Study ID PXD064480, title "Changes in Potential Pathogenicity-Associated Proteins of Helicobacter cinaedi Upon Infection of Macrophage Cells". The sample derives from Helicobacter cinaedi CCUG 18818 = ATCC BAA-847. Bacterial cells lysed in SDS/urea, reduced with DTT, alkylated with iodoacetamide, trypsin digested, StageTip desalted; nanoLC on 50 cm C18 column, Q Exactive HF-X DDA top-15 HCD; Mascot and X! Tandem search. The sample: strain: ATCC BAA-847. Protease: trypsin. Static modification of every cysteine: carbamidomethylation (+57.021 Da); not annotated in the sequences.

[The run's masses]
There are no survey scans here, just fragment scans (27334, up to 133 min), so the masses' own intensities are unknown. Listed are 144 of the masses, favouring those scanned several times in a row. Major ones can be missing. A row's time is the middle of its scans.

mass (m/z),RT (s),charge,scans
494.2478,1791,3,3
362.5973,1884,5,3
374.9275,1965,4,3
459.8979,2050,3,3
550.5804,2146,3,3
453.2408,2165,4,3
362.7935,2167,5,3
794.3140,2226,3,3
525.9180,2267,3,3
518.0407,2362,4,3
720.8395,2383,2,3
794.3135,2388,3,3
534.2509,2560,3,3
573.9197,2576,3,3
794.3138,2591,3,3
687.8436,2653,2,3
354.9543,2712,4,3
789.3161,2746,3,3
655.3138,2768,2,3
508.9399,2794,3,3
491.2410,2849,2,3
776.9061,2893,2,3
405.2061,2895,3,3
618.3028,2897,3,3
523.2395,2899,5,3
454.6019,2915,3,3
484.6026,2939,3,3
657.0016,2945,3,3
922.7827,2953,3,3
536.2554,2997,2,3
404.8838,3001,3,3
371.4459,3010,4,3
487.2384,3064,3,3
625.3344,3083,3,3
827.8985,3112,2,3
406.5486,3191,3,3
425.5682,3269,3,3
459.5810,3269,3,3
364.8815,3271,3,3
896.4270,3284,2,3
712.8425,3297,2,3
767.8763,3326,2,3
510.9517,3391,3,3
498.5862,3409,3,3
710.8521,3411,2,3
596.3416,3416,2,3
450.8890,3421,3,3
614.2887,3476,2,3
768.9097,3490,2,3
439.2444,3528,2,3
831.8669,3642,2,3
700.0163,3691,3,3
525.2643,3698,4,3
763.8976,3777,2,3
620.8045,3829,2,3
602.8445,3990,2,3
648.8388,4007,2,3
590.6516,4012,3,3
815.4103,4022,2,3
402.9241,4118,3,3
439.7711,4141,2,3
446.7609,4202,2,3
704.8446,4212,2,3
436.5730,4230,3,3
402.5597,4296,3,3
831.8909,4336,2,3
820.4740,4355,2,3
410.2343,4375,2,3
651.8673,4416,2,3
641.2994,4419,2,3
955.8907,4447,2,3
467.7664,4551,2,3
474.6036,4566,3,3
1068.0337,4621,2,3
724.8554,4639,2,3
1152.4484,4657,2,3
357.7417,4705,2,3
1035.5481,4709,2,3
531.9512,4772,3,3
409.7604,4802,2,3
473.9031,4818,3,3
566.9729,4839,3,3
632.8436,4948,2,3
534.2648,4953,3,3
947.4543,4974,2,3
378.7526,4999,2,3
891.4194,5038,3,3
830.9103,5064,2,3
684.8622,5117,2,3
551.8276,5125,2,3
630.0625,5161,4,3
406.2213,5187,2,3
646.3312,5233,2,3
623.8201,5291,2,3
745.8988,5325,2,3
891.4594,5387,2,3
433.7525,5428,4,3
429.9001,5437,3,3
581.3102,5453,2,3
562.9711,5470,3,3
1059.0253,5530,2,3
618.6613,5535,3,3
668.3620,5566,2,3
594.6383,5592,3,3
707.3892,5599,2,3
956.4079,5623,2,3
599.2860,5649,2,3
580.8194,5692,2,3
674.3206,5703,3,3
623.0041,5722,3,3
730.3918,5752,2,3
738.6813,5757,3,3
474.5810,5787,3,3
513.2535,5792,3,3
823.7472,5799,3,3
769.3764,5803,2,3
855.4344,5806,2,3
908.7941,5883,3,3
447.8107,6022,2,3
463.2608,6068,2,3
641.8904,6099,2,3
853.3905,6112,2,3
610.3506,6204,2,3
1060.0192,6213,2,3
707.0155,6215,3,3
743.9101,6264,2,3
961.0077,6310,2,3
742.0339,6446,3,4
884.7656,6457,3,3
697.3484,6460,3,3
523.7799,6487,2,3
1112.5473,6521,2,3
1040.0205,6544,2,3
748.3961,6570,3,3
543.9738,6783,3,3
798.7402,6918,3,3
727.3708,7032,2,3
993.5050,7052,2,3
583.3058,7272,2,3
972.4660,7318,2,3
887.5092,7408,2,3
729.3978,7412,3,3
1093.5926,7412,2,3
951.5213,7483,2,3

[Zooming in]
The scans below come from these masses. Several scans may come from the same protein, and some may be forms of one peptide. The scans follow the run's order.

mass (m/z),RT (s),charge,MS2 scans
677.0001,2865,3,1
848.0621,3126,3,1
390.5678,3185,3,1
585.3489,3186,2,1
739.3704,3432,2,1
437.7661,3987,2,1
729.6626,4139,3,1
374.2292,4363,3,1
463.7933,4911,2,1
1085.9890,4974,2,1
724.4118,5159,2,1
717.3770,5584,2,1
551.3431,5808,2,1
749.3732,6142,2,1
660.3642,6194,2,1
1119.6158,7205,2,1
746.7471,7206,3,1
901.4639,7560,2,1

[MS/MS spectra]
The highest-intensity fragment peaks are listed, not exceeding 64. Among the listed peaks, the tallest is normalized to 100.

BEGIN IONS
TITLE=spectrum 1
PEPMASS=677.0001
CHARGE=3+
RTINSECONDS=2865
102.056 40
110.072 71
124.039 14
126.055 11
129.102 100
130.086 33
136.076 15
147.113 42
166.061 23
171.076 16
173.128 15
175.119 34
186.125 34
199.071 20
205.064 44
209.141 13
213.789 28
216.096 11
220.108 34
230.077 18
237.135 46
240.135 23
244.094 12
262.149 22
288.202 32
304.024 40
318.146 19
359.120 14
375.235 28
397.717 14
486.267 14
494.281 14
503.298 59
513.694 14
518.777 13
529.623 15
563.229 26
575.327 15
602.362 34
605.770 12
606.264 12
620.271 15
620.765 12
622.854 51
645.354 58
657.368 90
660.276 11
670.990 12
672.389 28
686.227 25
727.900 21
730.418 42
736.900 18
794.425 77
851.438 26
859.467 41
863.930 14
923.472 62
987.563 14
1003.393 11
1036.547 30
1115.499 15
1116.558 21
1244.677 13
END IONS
Candidates: no confident match
Seems to contain ions of: GM[Oxidation]IIEHPNSAIR, 2+, precursor 677.35. Ions: y1 175.119, b2 205.064, y2 288.202, b3 318.146, y6 657.368, y7 794.425, y8 923.472, y9 1036.547

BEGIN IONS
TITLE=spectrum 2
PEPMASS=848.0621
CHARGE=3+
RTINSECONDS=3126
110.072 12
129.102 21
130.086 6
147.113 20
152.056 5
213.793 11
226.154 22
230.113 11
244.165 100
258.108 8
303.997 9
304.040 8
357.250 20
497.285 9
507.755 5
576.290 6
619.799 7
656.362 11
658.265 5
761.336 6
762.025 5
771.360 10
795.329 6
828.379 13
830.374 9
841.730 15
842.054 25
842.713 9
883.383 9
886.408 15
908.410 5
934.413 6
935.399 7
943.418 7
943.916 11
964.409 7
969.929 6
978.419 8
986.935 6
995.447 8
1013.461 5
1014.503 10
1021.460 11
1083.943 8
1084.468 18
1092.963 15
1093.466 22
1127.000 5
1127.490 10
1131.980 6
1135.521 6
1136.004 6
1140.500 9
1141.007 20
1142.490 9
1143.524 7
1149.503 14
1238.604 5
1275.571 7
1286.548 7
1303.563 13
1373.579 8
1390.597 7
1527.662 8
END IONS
Candidates: unassigned

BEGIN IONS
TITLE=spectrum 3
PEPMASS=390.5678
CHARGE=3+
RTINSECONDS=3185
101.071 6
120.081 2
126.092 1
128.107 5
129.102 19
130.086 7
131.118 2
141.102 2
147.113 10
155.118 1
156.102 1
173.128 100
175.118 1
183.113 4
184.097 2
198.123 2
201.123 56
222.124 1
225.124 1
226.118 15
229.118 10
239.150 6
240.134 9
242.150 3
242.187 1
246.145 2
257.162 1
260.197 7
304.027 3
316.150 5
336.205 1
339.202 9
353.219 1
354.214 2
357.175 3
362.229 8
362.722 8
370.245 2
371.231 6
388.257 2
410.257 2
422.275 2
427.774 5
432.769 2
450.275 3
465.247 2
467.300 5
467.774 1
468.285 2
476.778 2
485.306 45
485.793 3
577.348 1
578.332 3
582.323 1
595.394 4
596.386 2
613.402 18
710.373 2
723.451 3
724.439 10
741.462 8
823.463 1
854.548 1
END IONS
Candidates:
1. SLDLQKPQLK: 99%
From: ATP phosphoribosyltransferase (hisG, A0AAI8MMU2)
Fragment annotation: [(173.128, "a2"), (201.123, "b2"), (485.306, "y4"), (129.102, "y1-H2O"), (613.402, "y5"), (226.118, "int. PQ"), (724.439, "y6-NH3"), (229.118, "int. LD"), (147.113, "y1"), (339.202, "int. PQL"), (741.462, "y6"), (362.722, "y6-NH3++"), (130.086, "y1-NH3"), (260.197, "y2"), (101.071, "imm. Q"), (371.231, "y6++"), (467.300, "y4-H2O"), (427.774, "y7++"), (316.150, "b3"), (183.113, "b2-H2O"), (242.150, "int. LQ"), (357.175, "int. DLQ"), (354.214, "int. QKP"), (370.245, "y3-H2O"), (476.778, "y8-NH3++"), (468.285, "y4-NH3"), (198.123, "int. PQ-CO"), (388.257, "y3"), (257.162, "int. QK"), (854.548, "y7"), (242.187, "y2-H2O")]

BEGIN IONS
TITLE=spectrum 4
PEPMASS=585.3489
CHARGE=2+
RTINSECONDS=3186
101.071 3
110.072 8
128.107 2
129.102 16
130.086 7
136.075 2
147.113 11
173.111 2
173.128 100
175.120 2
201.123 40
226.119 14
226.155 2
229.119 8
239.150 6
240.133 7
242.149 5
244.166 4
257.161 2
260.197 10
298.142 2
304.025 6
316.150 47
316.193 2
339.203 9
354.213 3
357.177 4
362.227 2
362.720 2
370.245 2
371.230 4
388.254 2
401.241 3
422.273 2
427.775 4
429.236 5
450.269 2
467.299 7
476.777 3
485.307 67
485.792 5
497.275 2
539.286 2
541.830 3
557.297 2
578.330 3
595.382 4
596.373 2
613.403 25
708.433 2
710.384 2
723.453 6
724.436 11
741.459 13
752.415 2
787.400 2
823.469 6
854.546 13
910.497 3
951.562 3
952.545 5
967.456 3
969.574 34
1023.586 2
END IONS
The same neutral mass as scan 3, in a different charge state and at about the same time. Recurring here: scan 3's y2, y3, y4, y5, y6, y6++, y7 and y7++.
Candidates:
1. SLDLQKPQLK: 99%
From: ATP phosphoribosyltransferase (hisG, A0AAI8MMU2)
Fragment annotation: [(173.128, "a2"), (485.307, "y4"), (316.150, "b3"), (201.123, "b2"), (969.574, "y8"), (613.403, "y5"), (129.102, "y1-H2O"), (226.119, "int. PQ"), (741.459, "y6"), (854.546, "y7"), (724.436, "y6-NH3"), (147.113, "y1"), (260.197, "y2"), (339.203, "int. PQL"), (229.119, "int. LD"), (130.086, "y1-NH3"), (467.299, "y4-H2O"), (242.149, "int. LQ"), (429.236, "b4"), (952.545, "y8-NH3"), (427.775, "y7++"), (371.230, "y6++"), (357.177, "int. DLQ"), (401.241, "a4"), (541.830, "y9++"), (910.497, "b8"), (476.777, "y8-NH3++"), (101.071, "imm. Q"), (951.562, "y8-H2O"), (354.213, "int. QKP"), (298.142, "b3-H2O"), (362.720, "y6-NH3++"), (370.245, "y3-H2O"), (1023.586, "b9"), (388.254, "y3"), (539.286, "b5-H2O"), (257.161, "int. QK"), (557.297, "b5"), (226.155, "int. KP"), (596.373, "y5-NH3")]

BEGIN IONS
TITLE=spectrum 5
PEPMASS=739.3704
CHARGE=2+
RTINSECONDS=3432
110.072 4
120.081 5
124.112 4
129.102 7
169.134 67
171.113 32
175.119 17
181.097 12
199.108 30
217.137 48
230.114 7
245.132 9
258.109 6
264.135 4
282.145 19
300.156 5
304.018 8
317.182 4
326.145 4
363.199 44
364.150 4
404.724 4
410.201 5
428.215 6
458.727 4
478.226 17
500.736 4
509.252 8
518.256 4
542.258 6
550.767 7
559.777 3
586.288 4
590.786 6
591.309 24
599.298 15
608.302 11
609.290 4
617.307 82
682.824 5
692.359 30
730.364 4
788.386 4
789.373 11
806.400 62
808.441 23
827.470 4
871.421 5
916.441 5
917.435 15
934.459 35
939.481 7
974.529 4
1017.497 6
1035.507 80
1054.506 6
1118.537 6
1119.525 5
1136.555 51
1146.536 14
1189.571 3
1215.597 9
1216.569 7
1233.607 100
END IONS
Candidates:
1. LMPTTQNTLDSTR: 99%
From: Uncharacterized protein (HCBAA847_0301, A0AAI8ML39)
Fragment annotation: [(1233.607, "y11"), (617.307, "y11++"), (1035.507, "y9"), (806.400, "y7"), (1136.555, "y10"), (217.137, "a2"), (363.199, "y3"), (934.459, "y8"), (171.113, "int. PT-CO"), (199.108, "int. PT"), (692.359, "y6"), (591.309, "y5"), (282.145, "int. PTT-H2O"), (478.226, "y4"), (175.119, "y1"), (917.435, "y8-NH3"), (181.097, "int. PT-H2O"), (608.302, "y11-H2O++"), (789.373, "y7-NH3"), (245.132, "b2"), (1215.597, "y11-H2O"), (509.252, "y9-H2O++"), (230.114, "int. TQ"), (1118.537, "y10-H2O"), (1017.497, "y9-H2O"), (428.215, "int. PTTQ"), (542.258, "int. PTTQN"), (300.156, "int. PTT"), (1119.525, "y10-NH3"), (916.441, "y8-H2O"), (682.824, "y12++"), (518.256, "y9++"), (788.386, "y7-H2O"), (730.364, "parent-H2O++"), (458.727, "y8-H2O++"), (559.777, "y10-H2O++")]

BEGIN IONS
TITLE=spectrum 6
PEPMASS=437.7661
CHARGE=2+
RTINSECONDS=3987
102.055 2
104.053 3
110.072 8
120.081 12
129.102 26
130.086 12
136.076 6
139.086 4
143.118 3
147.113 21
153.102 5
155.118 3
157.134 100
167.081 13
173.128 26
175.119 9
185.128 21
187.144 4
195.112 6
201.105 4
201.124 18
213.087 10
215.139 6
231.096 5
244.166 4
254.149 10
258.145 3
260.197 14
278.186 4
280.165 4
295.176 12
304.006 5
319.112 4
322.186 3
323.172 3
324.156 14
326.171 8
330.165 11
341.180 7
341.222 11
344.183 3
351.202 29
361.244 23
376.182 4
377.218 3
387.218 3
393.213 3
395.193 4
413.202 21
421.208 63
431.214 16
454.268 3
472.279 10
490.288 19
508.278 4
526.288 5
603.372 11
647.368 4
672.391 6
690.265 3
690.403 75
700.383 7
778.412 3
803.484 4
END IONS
Candidates:
1. ALSIETLK: 99%
From: ATP phosphoribosyltransferase (hisG, A0AAI8MMU2)
Fragment annotation: [(157.134, "a2"), (690.403, "y6"), (129.102, "y1-H2O"), (173.128, "int. LS-CO"), (361.244, "y3"), (147.113, "y1"), (185.128, "b2"), (490.288, "y4"), (201.124, "int. LS"), (431.214, "int. SIET"), (260.197, "y2"), (130.086, "y1-NH3"), (603.372, "y5"), (330.165, "int. SIE"), (472.279, "y4-H2O"), (254.149, "b3-H2O"), (213.087, "int. ET-H2O"), (326.171, "int. IET-H2O"), (672.391, "y6-H2O"), (215.139, "int. TL"), (231.096, "int. ET"), (187.144, "int. TL-CO"), (803.484, "y7"), (244.166, "a3"), (344.183, "int. IET"), (102.055, "imm. E")]

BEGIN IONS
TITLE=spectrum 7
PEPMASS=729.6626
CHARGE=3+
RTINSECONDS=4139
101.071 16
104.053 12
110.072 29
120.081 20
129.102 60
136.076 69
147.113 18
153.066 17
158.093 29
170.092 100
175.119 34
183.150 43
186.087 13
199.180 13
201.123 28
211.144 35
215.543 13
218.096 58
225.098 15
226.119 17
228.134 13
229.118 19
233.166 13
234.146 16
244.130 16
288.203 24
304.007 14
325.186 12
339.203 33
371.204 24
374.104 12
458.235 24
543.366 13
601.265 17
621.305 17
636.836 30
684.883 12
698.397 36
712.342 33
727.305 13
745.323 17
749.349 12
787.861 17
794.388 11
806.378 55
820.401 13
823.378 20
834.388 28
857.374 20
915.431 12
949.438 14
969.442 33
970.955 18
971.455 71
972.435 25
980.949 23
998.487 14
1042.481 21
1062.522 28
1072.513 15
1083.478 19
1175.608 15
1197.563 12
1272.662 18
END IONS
Candidates:
1. NMPLQM[Oxidation]DGSLNYGQYSHSK isolated at M+1: 90%
2. NM[Oxidation]PLQMDGSLNYGQYSHSK isolated at M+1: 5%
The fragments leave the site open.
From: Endolytic murein transglycosylase (mltG, A0ABN0B8C5)
Fragment annotation, taking the likeliest candidate: [(971.455, "y17++ 13C"), (136.076, "imm. Y"), (129.102, "y1-H2O"), (218.096, "a2"), (806.378, "y7"), (339.203, "int. PLQ"), (969.442, "y8"), (110.072, "imm. H"), (371.204, "y3"), (458.235, "y4"), (857.374, "y15-NH3++"), (1083.478, "y9"), (147.113, "y1"), (970.955, "y17++"), (621.305, "y5"), (601.265, "int. PLQM[Oxidation]D"), (234.146, "y2"), (101.071, "imm. Q"), (104.053, "imm. M"), (749.349, "y6")]

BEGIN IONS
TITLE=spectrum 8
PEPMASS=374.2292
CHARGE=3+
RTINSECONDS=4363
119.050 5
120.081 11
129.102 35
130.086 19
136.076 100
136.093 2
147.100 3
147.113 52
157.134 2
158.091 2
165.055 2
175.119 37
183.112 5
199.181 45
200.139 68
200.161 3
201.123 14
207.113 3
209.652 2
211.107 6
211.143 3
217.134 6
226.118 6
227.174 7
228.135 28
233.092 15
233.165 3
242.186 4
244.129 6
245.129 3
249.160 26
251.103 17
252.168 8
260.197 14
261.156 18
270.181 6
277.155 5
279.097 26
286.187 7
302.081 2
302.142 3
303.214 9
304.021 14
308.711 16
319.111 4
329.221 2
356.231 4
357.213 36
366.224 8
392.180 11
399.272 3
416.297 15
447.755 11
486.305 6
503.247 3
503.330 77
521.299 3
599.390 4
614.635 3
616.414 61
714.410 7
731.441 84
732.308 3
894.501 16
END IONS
Candidates:
1. LLYDISIKR: 99%
From: Endolytic murein transglycosylase (mltG, A0ABN0B8C5)
Fragment annotation: [(136.076, "imm. Y"), (731.441, "y6"), (503.330, "y4"), (200.139, "y3-NH3++"), (616.414, "y5"), (199.181, "a2"), (175.119, "y1"), (279.097, "int. YD"), (249.160, "int. LY-CO"), (251.103, "int. YD-CO"), (308.711, "y5++"), (894.501, "y7"), (416.297, "y3"), (201.123, "int. IS"), (447.755, "y7++"), (392.180, "int. LYD"), (303.214, "y2"), (252.168, "y4++"), (366.224, "y6++"), (714.410, "y6-NH3"), (286.187, "y2-NH3"), (227.174, "b2"), (486.305, "y4-NH3"), (277.155, "int. LY"), (183.112, "int. IS-H2O"), (599.390, "y5-NH3"), (242.186, "int. IK"), (399.272, "y3-NH3"), (329.221, "int. SIK"), (158.091, "y1-NH3")]

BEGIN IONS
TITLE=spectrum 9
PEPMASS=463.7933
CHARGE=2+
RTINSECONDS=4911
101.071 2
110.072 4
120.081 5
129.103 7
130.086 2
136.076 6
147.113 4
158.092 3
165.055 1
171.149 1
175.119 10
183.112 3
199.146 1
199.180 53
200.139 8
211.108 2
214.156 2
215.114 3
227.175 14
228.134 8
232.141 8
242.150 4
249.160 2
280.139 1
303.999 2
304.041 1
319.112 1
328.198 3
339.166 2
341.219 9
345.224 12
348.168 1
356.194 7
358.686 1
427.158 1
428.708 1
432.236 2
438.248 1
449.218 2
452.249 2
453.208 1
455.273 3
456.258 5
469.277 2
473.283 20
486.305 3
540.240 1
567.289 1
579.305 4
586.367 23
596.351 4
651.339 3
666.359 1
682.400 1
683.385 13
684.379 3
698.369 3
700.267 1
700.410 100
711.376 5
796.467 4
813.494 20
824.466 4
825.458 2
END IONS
Candidates:
1. LLNLQIGR: 99%
From: ATP phosphoribosyltransferase (hisG, A0AAI8MMU2)
Fragment annotation: [(700.410, "y6"), (199.180, "a2"), (586.367, "y5"), (813.494, "y7"), (473.283, "y4"), (227.175, "b2"), (683.385, "y6-NH3"), (345.224, "y3"), (175.119, "y1"), (341.219, "b3"), (228.134, "int. LN"), (200.139, "int. LN-CO"), (232.141, "y2"), (356.194, "int. NLQ"), (456.258, "y4-NH3"), (796.467, "y7-NH3"), (242.150, "int. LQ"), (328.198, "y3-NH3"), (455.273, "y4-H2O"), (215.114, "y2-NH3"), (158.092, "y1-NH3"), (469.277, "int. LNLQ"), (101.071, "imm. Q"), (214.156, "int. LQ-CO")]

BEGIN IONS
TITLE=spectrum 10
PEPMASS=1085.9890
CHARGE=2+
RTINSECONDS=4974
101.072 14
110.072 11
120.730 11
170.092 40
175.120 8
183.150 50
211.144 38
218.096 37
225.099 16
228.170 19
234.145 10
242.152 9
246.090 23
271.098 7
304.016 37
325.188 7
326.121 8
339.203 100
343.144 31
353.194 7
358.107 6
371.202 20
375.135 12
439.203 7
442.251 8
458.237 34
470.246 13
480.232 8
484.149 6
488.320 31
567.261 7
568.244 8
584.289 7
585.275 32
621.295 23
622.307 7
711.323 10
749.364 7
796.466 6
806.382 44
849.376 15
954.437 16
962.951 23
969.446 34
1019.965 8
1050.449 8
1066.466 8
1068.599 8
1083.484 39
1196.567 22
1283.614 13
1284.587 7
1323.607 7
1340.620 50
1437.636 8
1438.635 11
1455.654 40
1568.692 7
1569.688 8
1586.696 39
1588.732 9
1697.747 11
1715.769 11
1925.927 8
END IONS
Candidates:
1. NMPLQMDGSLNYGQYSHSK isolated at M+1: 99%
From: Endolytic murein transglycosylase (mltG, A0ABN0B8C5)
Fragment annotation: [(339.203, "int. PLQ"), (183.150, "int. PL-CO"), (1340.620, "y12"), (806.382, "y7"), (1455.654, "y13"), (1586.696, "y14"), (1083.484, "y9"), (211.144, "int. PL"), (218.096, "a2"), (458.237, "y4"), (969.446, "y8"), (585.275, "int. PLQMD"), (343.144, "b3"), (962.951, "y17++"), (621.295, "y5"), (246.090, "b2"), (1196.567, "y10"), (371.202, "y3"), (954.437, "y17-NH3++"), (225.099, "int. SH"), (849.376, "y15-NH3++"), (101.072, "imm. Q"), (470.246, "int. MPLQ"), (1283.614, "y11"), (375.135, "int. QMD"), (1697.747, "y15-NH3"), (110.072, "imm. H"), (1438.635, "y13-NH3"), (234.145, "y2"), (242.152, "int. LQ"), (1066.466, "y9-NH3"), (1019.965, "y18-NH3++"), (326.121, "b3-NH3"), (1437.636, "y13-H2O"), (1569.688, "y14-NH3"), (353.194, "y3-H2O"), (749.364, "y6"), (1323.607, "y12-NH3"), (584.289, "b5"), (1568.692, "y14-H2O"), (439.203, "b4-NH3"), (567.261, "b5-NH3")]

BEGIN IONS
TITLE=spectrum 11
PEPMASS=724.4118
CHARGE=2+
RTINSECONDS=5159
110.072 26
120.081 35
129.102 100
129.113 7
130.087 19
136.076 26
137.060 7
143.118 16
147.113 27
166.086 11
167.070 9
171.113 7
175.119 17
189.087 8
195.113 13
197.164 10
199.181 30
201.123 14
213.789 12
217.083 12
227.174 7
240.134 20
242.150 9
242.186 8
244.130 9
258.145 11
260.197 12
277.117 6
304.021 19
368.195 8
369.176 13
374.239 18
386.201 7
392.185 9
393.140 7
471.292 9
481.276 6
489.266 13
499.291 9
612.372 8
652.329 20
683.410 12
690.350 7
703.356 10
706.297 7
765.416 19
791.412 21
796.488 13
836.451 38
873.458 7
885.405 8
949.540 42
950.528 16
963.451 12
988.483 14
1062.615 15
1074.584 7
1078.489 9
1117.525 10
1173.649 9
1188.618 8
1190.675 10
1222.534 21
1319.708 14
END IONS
Candidates:
1. KEQILALYDNLK: 99%
From: ATP phosphoribosyltransferase (hisG, A0AAI8MMU2)
Fragment annotation: [(129.102, "y1-H2O"), (949.540, "y8"), (836.451, "y7"), (199.181, "int. IL-CO"), (147.113, "y1"), (136.076, "imm. Y"), (652.329, "y5"), (240.134, "b2-H2O"), (130.087, "y1-NH3"), (765.416, "y6"), (374.239, "y3"), (1062.615, "y9"), (1319.708, "y11"), (796.488, "b7"), (489.266, "y4"), (369.176, "b3-NH3"), (260.197, "y2"), (683.410, "b6"), (258.145, "b2"), (1190.675, "y10"), (471.292, "a4"), (499.291, "b4"), (242.150, "int. QI"), (1173.649, "y10-NH3"), (1188.618, "b10"), (612.372, "b5"), (242.186, "y2-H2O"), (368.195, "b3-H2O"), (393.140, "int. YDN"), (227.174, "int. IL"), (386.201, "b3"), (1074.584, "b9"), (481.276, "b4-H2O")]

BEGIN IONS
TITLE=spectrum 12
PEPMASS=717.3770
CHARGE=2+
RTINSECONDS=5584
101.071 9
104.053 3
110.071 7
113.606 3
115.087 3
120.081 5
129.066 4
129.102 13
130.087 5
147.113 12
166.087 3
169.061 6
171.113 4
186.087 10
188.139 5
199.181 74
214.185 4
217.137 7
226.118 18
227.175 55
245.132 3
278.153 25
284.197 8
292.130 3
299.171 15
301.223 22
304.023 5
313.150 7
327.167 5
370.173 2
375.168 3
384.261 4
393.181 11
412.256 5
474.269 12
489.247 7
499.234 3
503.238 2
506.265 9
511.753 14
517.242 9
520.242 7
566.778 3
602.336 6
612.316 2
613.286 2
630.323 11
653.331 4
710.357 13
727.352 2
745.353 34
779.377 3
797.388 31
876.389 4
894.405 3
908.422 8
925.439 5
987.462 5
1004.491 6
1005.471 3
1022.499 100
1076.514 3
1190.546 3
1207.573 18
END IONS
Candidates:
1. LLGQPQSGFIDMK: 99%
From: Endolytic murein transglycosylase (mltG, A0ABN0B8C5)
Fragment annotation: [(1022.499, "y9"), (199.181, "a2"), (227.175, "b2"), (797.388, "y7"), (278.153, "y2"), (226.118, "int. QP"), (1207.573, "y11"), (299.171, "int. LGQ"), (511.753, "y9++"), (710.357, "y6"), (129.102, "y1-H2O"), (147.113, "y1"), (393.181, "y3"), (630.323, "int. PQSGFI"), (186.087, "int. GQ"), (101.071, "imm. Q"), (506.265, "y4"), (517.242, "int. PQSGF"), (284.197, "b3"), (908.422, "y8-NH3"), (313.150, "int. PQS"), (1004.491, "y9-H2O"), (120.081, "imm. F"), (130.087, "y1-NH3"), (412.256, "b4"), (925.439, "y8"), (653.331, "y5"), (171.113, "int. LG"), (384.261, "a4"), (292.130, "int. SGF"), (1005.471, "y9-NH3"), (1190.546, "y11-NH3"), (779.377, "y7-H2O"), (104.053, "imm. M"), (375.168, "y3-H2O"), (566.778, "y10-H2O++"), (370.173, "int. PQSG"), (503.238, "y9-NH3++")]

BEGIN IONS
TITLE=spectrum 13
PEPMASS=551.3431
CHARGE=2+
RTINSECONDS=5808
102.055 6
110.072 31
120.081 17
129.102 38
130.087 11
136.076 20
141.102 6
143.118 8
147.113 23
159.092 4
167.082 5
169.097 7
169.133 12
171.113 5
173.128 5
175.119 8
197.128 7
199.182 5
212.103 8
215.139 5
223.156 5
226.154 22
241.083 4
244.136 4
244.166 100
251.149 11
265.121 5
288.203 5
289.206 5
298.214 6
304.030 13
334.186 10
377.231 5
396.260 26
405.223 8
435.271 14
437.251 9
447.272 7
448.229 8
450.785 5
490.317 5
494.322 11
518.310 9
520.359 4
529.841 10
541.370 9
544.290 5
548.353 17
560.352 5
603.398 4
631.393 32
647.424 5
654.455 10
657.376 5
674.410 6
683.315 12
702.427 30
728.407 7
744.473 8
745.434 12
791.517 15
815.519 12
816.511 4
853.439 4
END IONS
Candidates: none found

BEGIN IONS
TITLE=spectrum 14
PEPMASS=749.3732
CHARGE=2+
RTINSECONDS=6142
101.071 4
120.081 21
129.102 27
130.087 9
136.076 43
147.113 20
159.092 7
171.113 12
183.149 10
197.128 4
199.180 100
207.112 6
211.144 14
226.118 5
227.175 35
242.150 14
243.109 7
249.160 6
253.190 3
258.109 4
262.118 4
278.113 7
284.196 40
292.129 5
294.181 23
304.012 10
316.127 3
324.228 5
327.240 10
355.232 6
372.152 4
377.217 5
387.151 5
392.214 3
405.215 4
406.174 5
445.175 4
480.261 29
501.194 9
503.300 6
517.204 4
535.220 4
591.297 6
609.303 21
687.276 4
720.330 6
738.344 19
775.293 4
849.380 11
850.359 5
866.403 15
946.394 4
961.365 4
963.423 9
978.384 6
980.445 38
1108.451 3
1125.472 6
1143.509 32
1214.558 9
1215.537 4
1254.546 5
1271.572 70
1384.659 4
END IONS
Candidates:
1. LLGAYNQEEWFK: 99%
From: Endolytic murein transglycosylase (mltG, A0ABN0B8C5)
Fragment annotation: [(199.180, "a2"), (1271.572, "y10"), (136.076, "imm. Y"), (284.196, "b3"), (980.445, "y7"), (227.175, "b2"), (1143.509, "y8"), (480.261, "y3"), (129.102, "y1-H2O"), (294.181, "y2"), (609.303, "y4"), (120.081, "imm. F"), (147.113, "y1"), (738.344, "y5"), (866.403, "y6"), (242.150, "int. LGA"), (171.113, "int. LG"), (849.380, "y6-NH3"), (327.240, "a4"), (963.423, "y7-NH3"), (130.087, "y1-NH3"), (501.194, "int. NQEE"), (278.113, "int. YN"), (159.092, "imm. W"), (243.109, "int. NQ"), (720.330, "y5-H2O"), (355.232, "b4"), (591.297, "y4-H2O"), (292.129, "int. GAY"), (387.151, "int. QEE"), (1254.546, "y10-NH3"), (406.174, "int. YNQ"), (1384.659, "y11"), (372.152, "int. NQE"), (258.109, "int. QE"), (405.215, "int. LGAY"), (445.175, "int. EEW"), (101.071, "imm. Q"), (316.127, "int. EW")]

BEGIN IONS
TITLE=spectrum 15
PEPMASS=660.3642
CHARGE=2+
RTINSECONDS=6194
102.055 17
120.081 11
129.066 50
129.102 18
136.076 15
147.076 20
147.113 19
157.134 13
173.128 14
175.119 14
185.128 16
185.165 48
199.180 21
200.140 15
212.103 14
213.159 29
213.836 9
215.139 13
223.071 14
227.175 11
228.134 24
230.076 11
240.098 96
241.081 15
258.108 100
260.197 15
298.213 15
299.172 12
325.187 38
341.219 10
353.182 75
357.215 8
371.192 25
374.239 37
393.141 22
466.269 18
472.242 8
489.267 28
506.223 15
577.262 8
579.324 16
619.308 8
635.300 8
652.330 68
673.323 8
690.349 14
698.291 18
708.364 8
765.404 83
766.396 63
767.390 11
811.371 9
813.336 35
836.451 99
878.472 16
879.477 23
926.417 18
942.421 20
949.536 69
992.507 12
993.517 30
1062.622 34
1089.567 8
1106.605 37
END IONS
Relative to scan 11, this peptide measures about 128.10 Da lighter. Shared peaks include scan 11's y1, y2, y3, y4, y5, y7, y8 and y9. Shifted by that mass: scan 11's b3 to 258.108 (b2 here), b4 to 371.192 (b3 here).
Candidates:
1. EQILALYDNLK: 99%
From: ATP phosphoribosyltransferase (hisG, A0AAI8MMU2)
Fragment annotation: [(258.108, "b2"), (836.451, "y7"), (240.098, "b2-H2O"), (353.182, "b3-H2O"), (949.536, "y8"), (652.330, "y5"), (374.239, "y3"), (1062.622, "y9"), (489.267, "y4"), (371.192, "b3"), (228.134, "int. NL"), (393.141, "int. YDN"), (199.180, "int. IL-CO"), (147.113, "y1"), (466.269, "b4-H2O"), (129.102, "y1-H2O"), (102.055, "a1"), (185.128, "int. LA"), (241.081, "b2-NH3"), (260.197, "y2"), (298.213, "int. ILA"), (136.076, "imm. Y"), (200.140, "int. NL-CO"), (506.223, "int. LYDN"), (157.134, "int. LA-CO"), (227.175, "int. IL"), (230.076, "int. DN"), (635.300, "y5-NH3"), (357.215, "y3-NH3"), (472.242, "y4-NH3")]
Apparently also in the isolation window: REPGEEDIIMICEFSR, 3+, precursor 660.98. Ions: y1 175.119, y5 698.291, y6 811.371, b7 813.336, b8 926.417, y7 942.421

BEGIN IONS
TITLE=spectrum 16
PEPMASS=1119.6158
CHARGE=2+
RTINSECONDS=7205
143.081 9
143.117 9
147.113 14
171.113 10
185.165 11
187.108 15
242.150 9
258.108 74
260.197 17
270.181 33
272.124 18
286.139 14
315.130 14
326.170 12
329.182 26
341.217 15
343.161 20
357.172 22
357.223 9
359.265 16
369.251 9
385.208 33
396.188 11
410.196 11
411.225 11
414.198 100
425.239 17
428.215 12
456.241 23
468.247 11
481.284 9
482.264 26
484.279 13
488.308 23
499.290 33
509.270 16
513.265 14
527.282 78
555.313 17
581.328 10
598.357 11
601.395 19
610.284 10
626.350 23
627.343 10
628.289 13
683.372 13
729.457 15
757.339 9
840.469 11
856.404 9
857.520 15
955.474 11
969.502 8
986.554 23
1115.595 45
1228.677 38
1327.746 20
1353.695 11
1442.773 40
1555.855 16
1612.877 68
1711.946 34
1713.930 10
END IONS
Candidates:
1. AADVGIVGLDVIEEQQLEVIK: 99%
From: ATP phosphoribosyltransferase (hisG, A0AAI8MMU2)
Fragment annotation: [(414.198, "b5"), (527.282, "b6"), (258.108, "b3"), (1612.877, "y14"), (1115.595, "y9"), (1442.773, "y12"), (1228.677, "y10"), (1711.946, "y15"), (270.181, "int. VGI"), (385.208, "int. DVGI"), (499.290, "a6"), (986.554, "y8"), (626.350, "b7"), (488.308, "y4"), (1327.746, "y11"), (343.161, "int. ADVG"), (601.395, "y5"), (272.124, "int. DVG"), (260.197, "y2"), (359.265, "y3"), (509.270, "b6-H2O"), (1555.855, "y13"), (729.457, "y6"), (147.113, "y1"), (286.139, "int. ADV"), (683.372, "b8"), (396.188, "b5-H2O"), (598.357, "a7"), (171.113, "int. GI"), (143.081, "b2"), (242.150, "int. QL"), (143.117, "int. GI-CO"), (369.251, "int. VGIV")]

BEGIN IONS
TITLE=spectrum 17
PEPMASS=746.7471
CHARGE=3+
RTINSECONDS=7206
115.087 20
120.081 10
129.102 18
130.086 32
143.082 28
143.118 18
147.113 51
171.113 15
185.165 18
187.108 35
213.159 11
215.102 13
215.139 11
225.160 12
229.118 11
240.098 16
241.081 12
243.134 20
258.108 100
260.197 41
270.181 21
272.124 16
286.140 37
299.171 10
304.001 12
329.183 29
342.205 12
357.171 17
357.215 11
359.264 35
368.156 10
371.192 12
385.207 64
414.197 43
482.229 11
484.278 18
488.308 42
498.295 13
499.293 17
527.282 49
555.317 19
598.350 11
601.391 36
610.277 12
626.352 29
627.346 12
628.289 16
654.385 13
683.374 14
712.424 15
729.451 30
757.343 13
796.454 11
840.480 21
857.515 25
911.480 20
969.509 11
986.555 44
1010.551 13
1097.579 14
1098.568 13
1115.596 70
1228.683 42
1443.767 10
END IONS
Same neutral mass as scan 16, in a different charge state and at about the same time. Recurring here: that scan's y2, y3, y4, y5, y6, y8, y9 and y10.
Candidates:
1. AADVGIVGLDVIEEQQLEVIK: 99%
From: ATP phosphoribosyltransferase (hisG, A0AAI8MMU2)
Fragment annotation: [(258.108, "b3"), (1115.596, "y9"), (385.207, "int. DVGI"), (147.113, "y1"), (527.282, "b6"), (986.555, "y8"), (414.197, "b5"), (488.308, "y4"), (1228.683, "y10"), (260.197, "y2"), (286.140, "int. ADV"), (601.391, "y5"), (187.108, "int. DV-CO"), (359.264, "y3"), (130.086, "y1-NH3"), (729.451, "y6"), (626.352, "b7"), (329.183, "a4"), (143.082, "b2"), (857.515, "y7"), (270.181, "int. VGI"), (840.480, "y7-NH3"), (243.134, "int. IE"), (115.087, "a2"), (911.480, "b10"), (129.102, "y1-H2O"), (143.118, "int. GI-CO"), (185.165, "int. IV-CO"), (357.171, "b4"), (240.098, "b3-H2O"), (272.124, "int. DVG"), (171.113, "int. GI"), (712.424, "y6-NH3"), (1097.579, "y9-H2O"), (683.374, "b8"), (1098.568, "y9-NH3"), (1010.551, "b11"), (215.102, "int. DV"), (342.205, "int. VIE"), (371.192, "int. QLE"), (229.118, "int. LD"), (796.454, "b9"), (969.509, "y8-NH3"), (215.139, "int. IE-CO"), (213.159, "int. IV")]

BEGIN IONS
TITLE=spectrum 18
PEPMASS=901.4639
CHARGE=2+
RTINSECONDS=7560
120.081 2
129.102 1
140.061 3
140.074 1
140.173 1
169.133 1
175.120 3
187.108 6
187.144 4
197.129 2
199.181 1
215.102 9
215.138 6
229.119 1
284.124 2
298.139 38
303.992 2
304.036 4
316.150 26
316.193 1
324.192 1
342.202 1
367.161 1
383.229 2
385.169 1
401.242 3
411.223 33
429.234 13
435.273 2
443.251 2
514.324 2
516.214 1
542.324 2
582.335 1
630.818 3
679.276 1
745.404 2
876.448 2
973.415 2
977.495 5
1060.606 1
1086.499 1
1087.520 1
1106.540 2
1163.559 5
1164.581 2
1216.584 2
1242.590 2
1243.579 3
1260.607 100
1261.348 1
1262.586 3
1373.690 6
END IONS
Candidates:
1. DVTLIPGETMYFFIR: 99%
From: Endolytic murein transglycosylase (mltG, A0ABN0B8C5)
Fragment annotation: [(1260.607, "y10"), (298.139, "b3-H2O"), (411.223, "b4-H2O"), (316.150, "b3"), (429.234, "b4"), (215.102, "b2"), (187.108, "a2"), (1373.690, "y11"), (215.138, "int. TL"), (977.495, "y7"), (1163.559, "y9"), (187.144, "int. TL-CO"), (175.120, "y1"), (1243.579, "y10-NH3"), (630.818, "y10++"), (401.242, "a4"), (745.404, "y5"), (284.124, "int. PGE"), (197.129, "int. TL-H2O"), (120.081, "imm. F"), (514.324, "a5"), (876.448, "y6"), (435.273, "y3"), (1106.540, "y8"), (1242.590, "y10-H2O"), (542.324, "b5"), (582.335, "y4"), (679.276, "int. PGETMY"), (516.214, "int. PGETM")]

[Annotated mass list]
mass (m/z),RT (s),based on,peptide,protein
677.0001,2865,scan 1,unlabelled,-
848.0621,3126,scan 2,unlabelled,-
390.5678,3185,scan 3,SLDLQKPQLK,hisG
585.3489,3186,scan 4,SLDLQKPQLK,hisG
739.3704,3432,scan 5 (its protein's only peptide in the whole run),LMPTTQNTLDSTR,Uncharacterized protein (A0AAI8ML39) (rests on one peptide)
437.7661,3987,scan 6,ALSIETLK,hisG
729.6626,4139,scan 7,NMPLQM[Oxidation]DGSLNYGQYSHSK isolated at M+1 (site uncertain),mltG
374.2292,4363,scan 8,LLYDISIKR,mltG
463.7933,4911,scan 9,LLNLQIGR,hisG
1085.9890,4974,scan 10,NMPLQMDGSLNYGQYSHSK isolated at M+1,mltG
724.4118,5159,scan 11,KEQILALYDNLK,hisG
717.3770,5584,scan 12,LLGQPQSGFIDMK,mltG
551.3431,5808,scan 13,unlabelled,-
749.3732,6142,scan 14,LLGAYNQEEWFK,mltG
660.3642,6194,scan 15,EQILALYDNLK,hisG
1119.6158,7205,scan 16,AADVGIVGLDVIEEQQLEVIK,hisG
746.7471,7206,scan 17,AADVGIVGLDVIEEQQLEVIK,hisG
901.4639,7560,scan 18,DVTLIPGETMYFFIR,mltG

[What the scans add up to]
- Scans 3, 4, 6, 9, 11, 15, 16 and 17: 6 peptides of ATP phosphoribosyltransferase (hisG, A0AAI8MMU2). These scans cover residues 59-87, 99-108, 125-132 and 188-199 of its 202 residues.
- Scans 7, 8, 10, 12, 14 and 18: 5 peptides of Endolytic murein transglycosylase (mltG, A0ABN0B8C5). These scans cover residues 67-79, 101-115, 162-170, 178-189 and 221-239 of its 309 residues.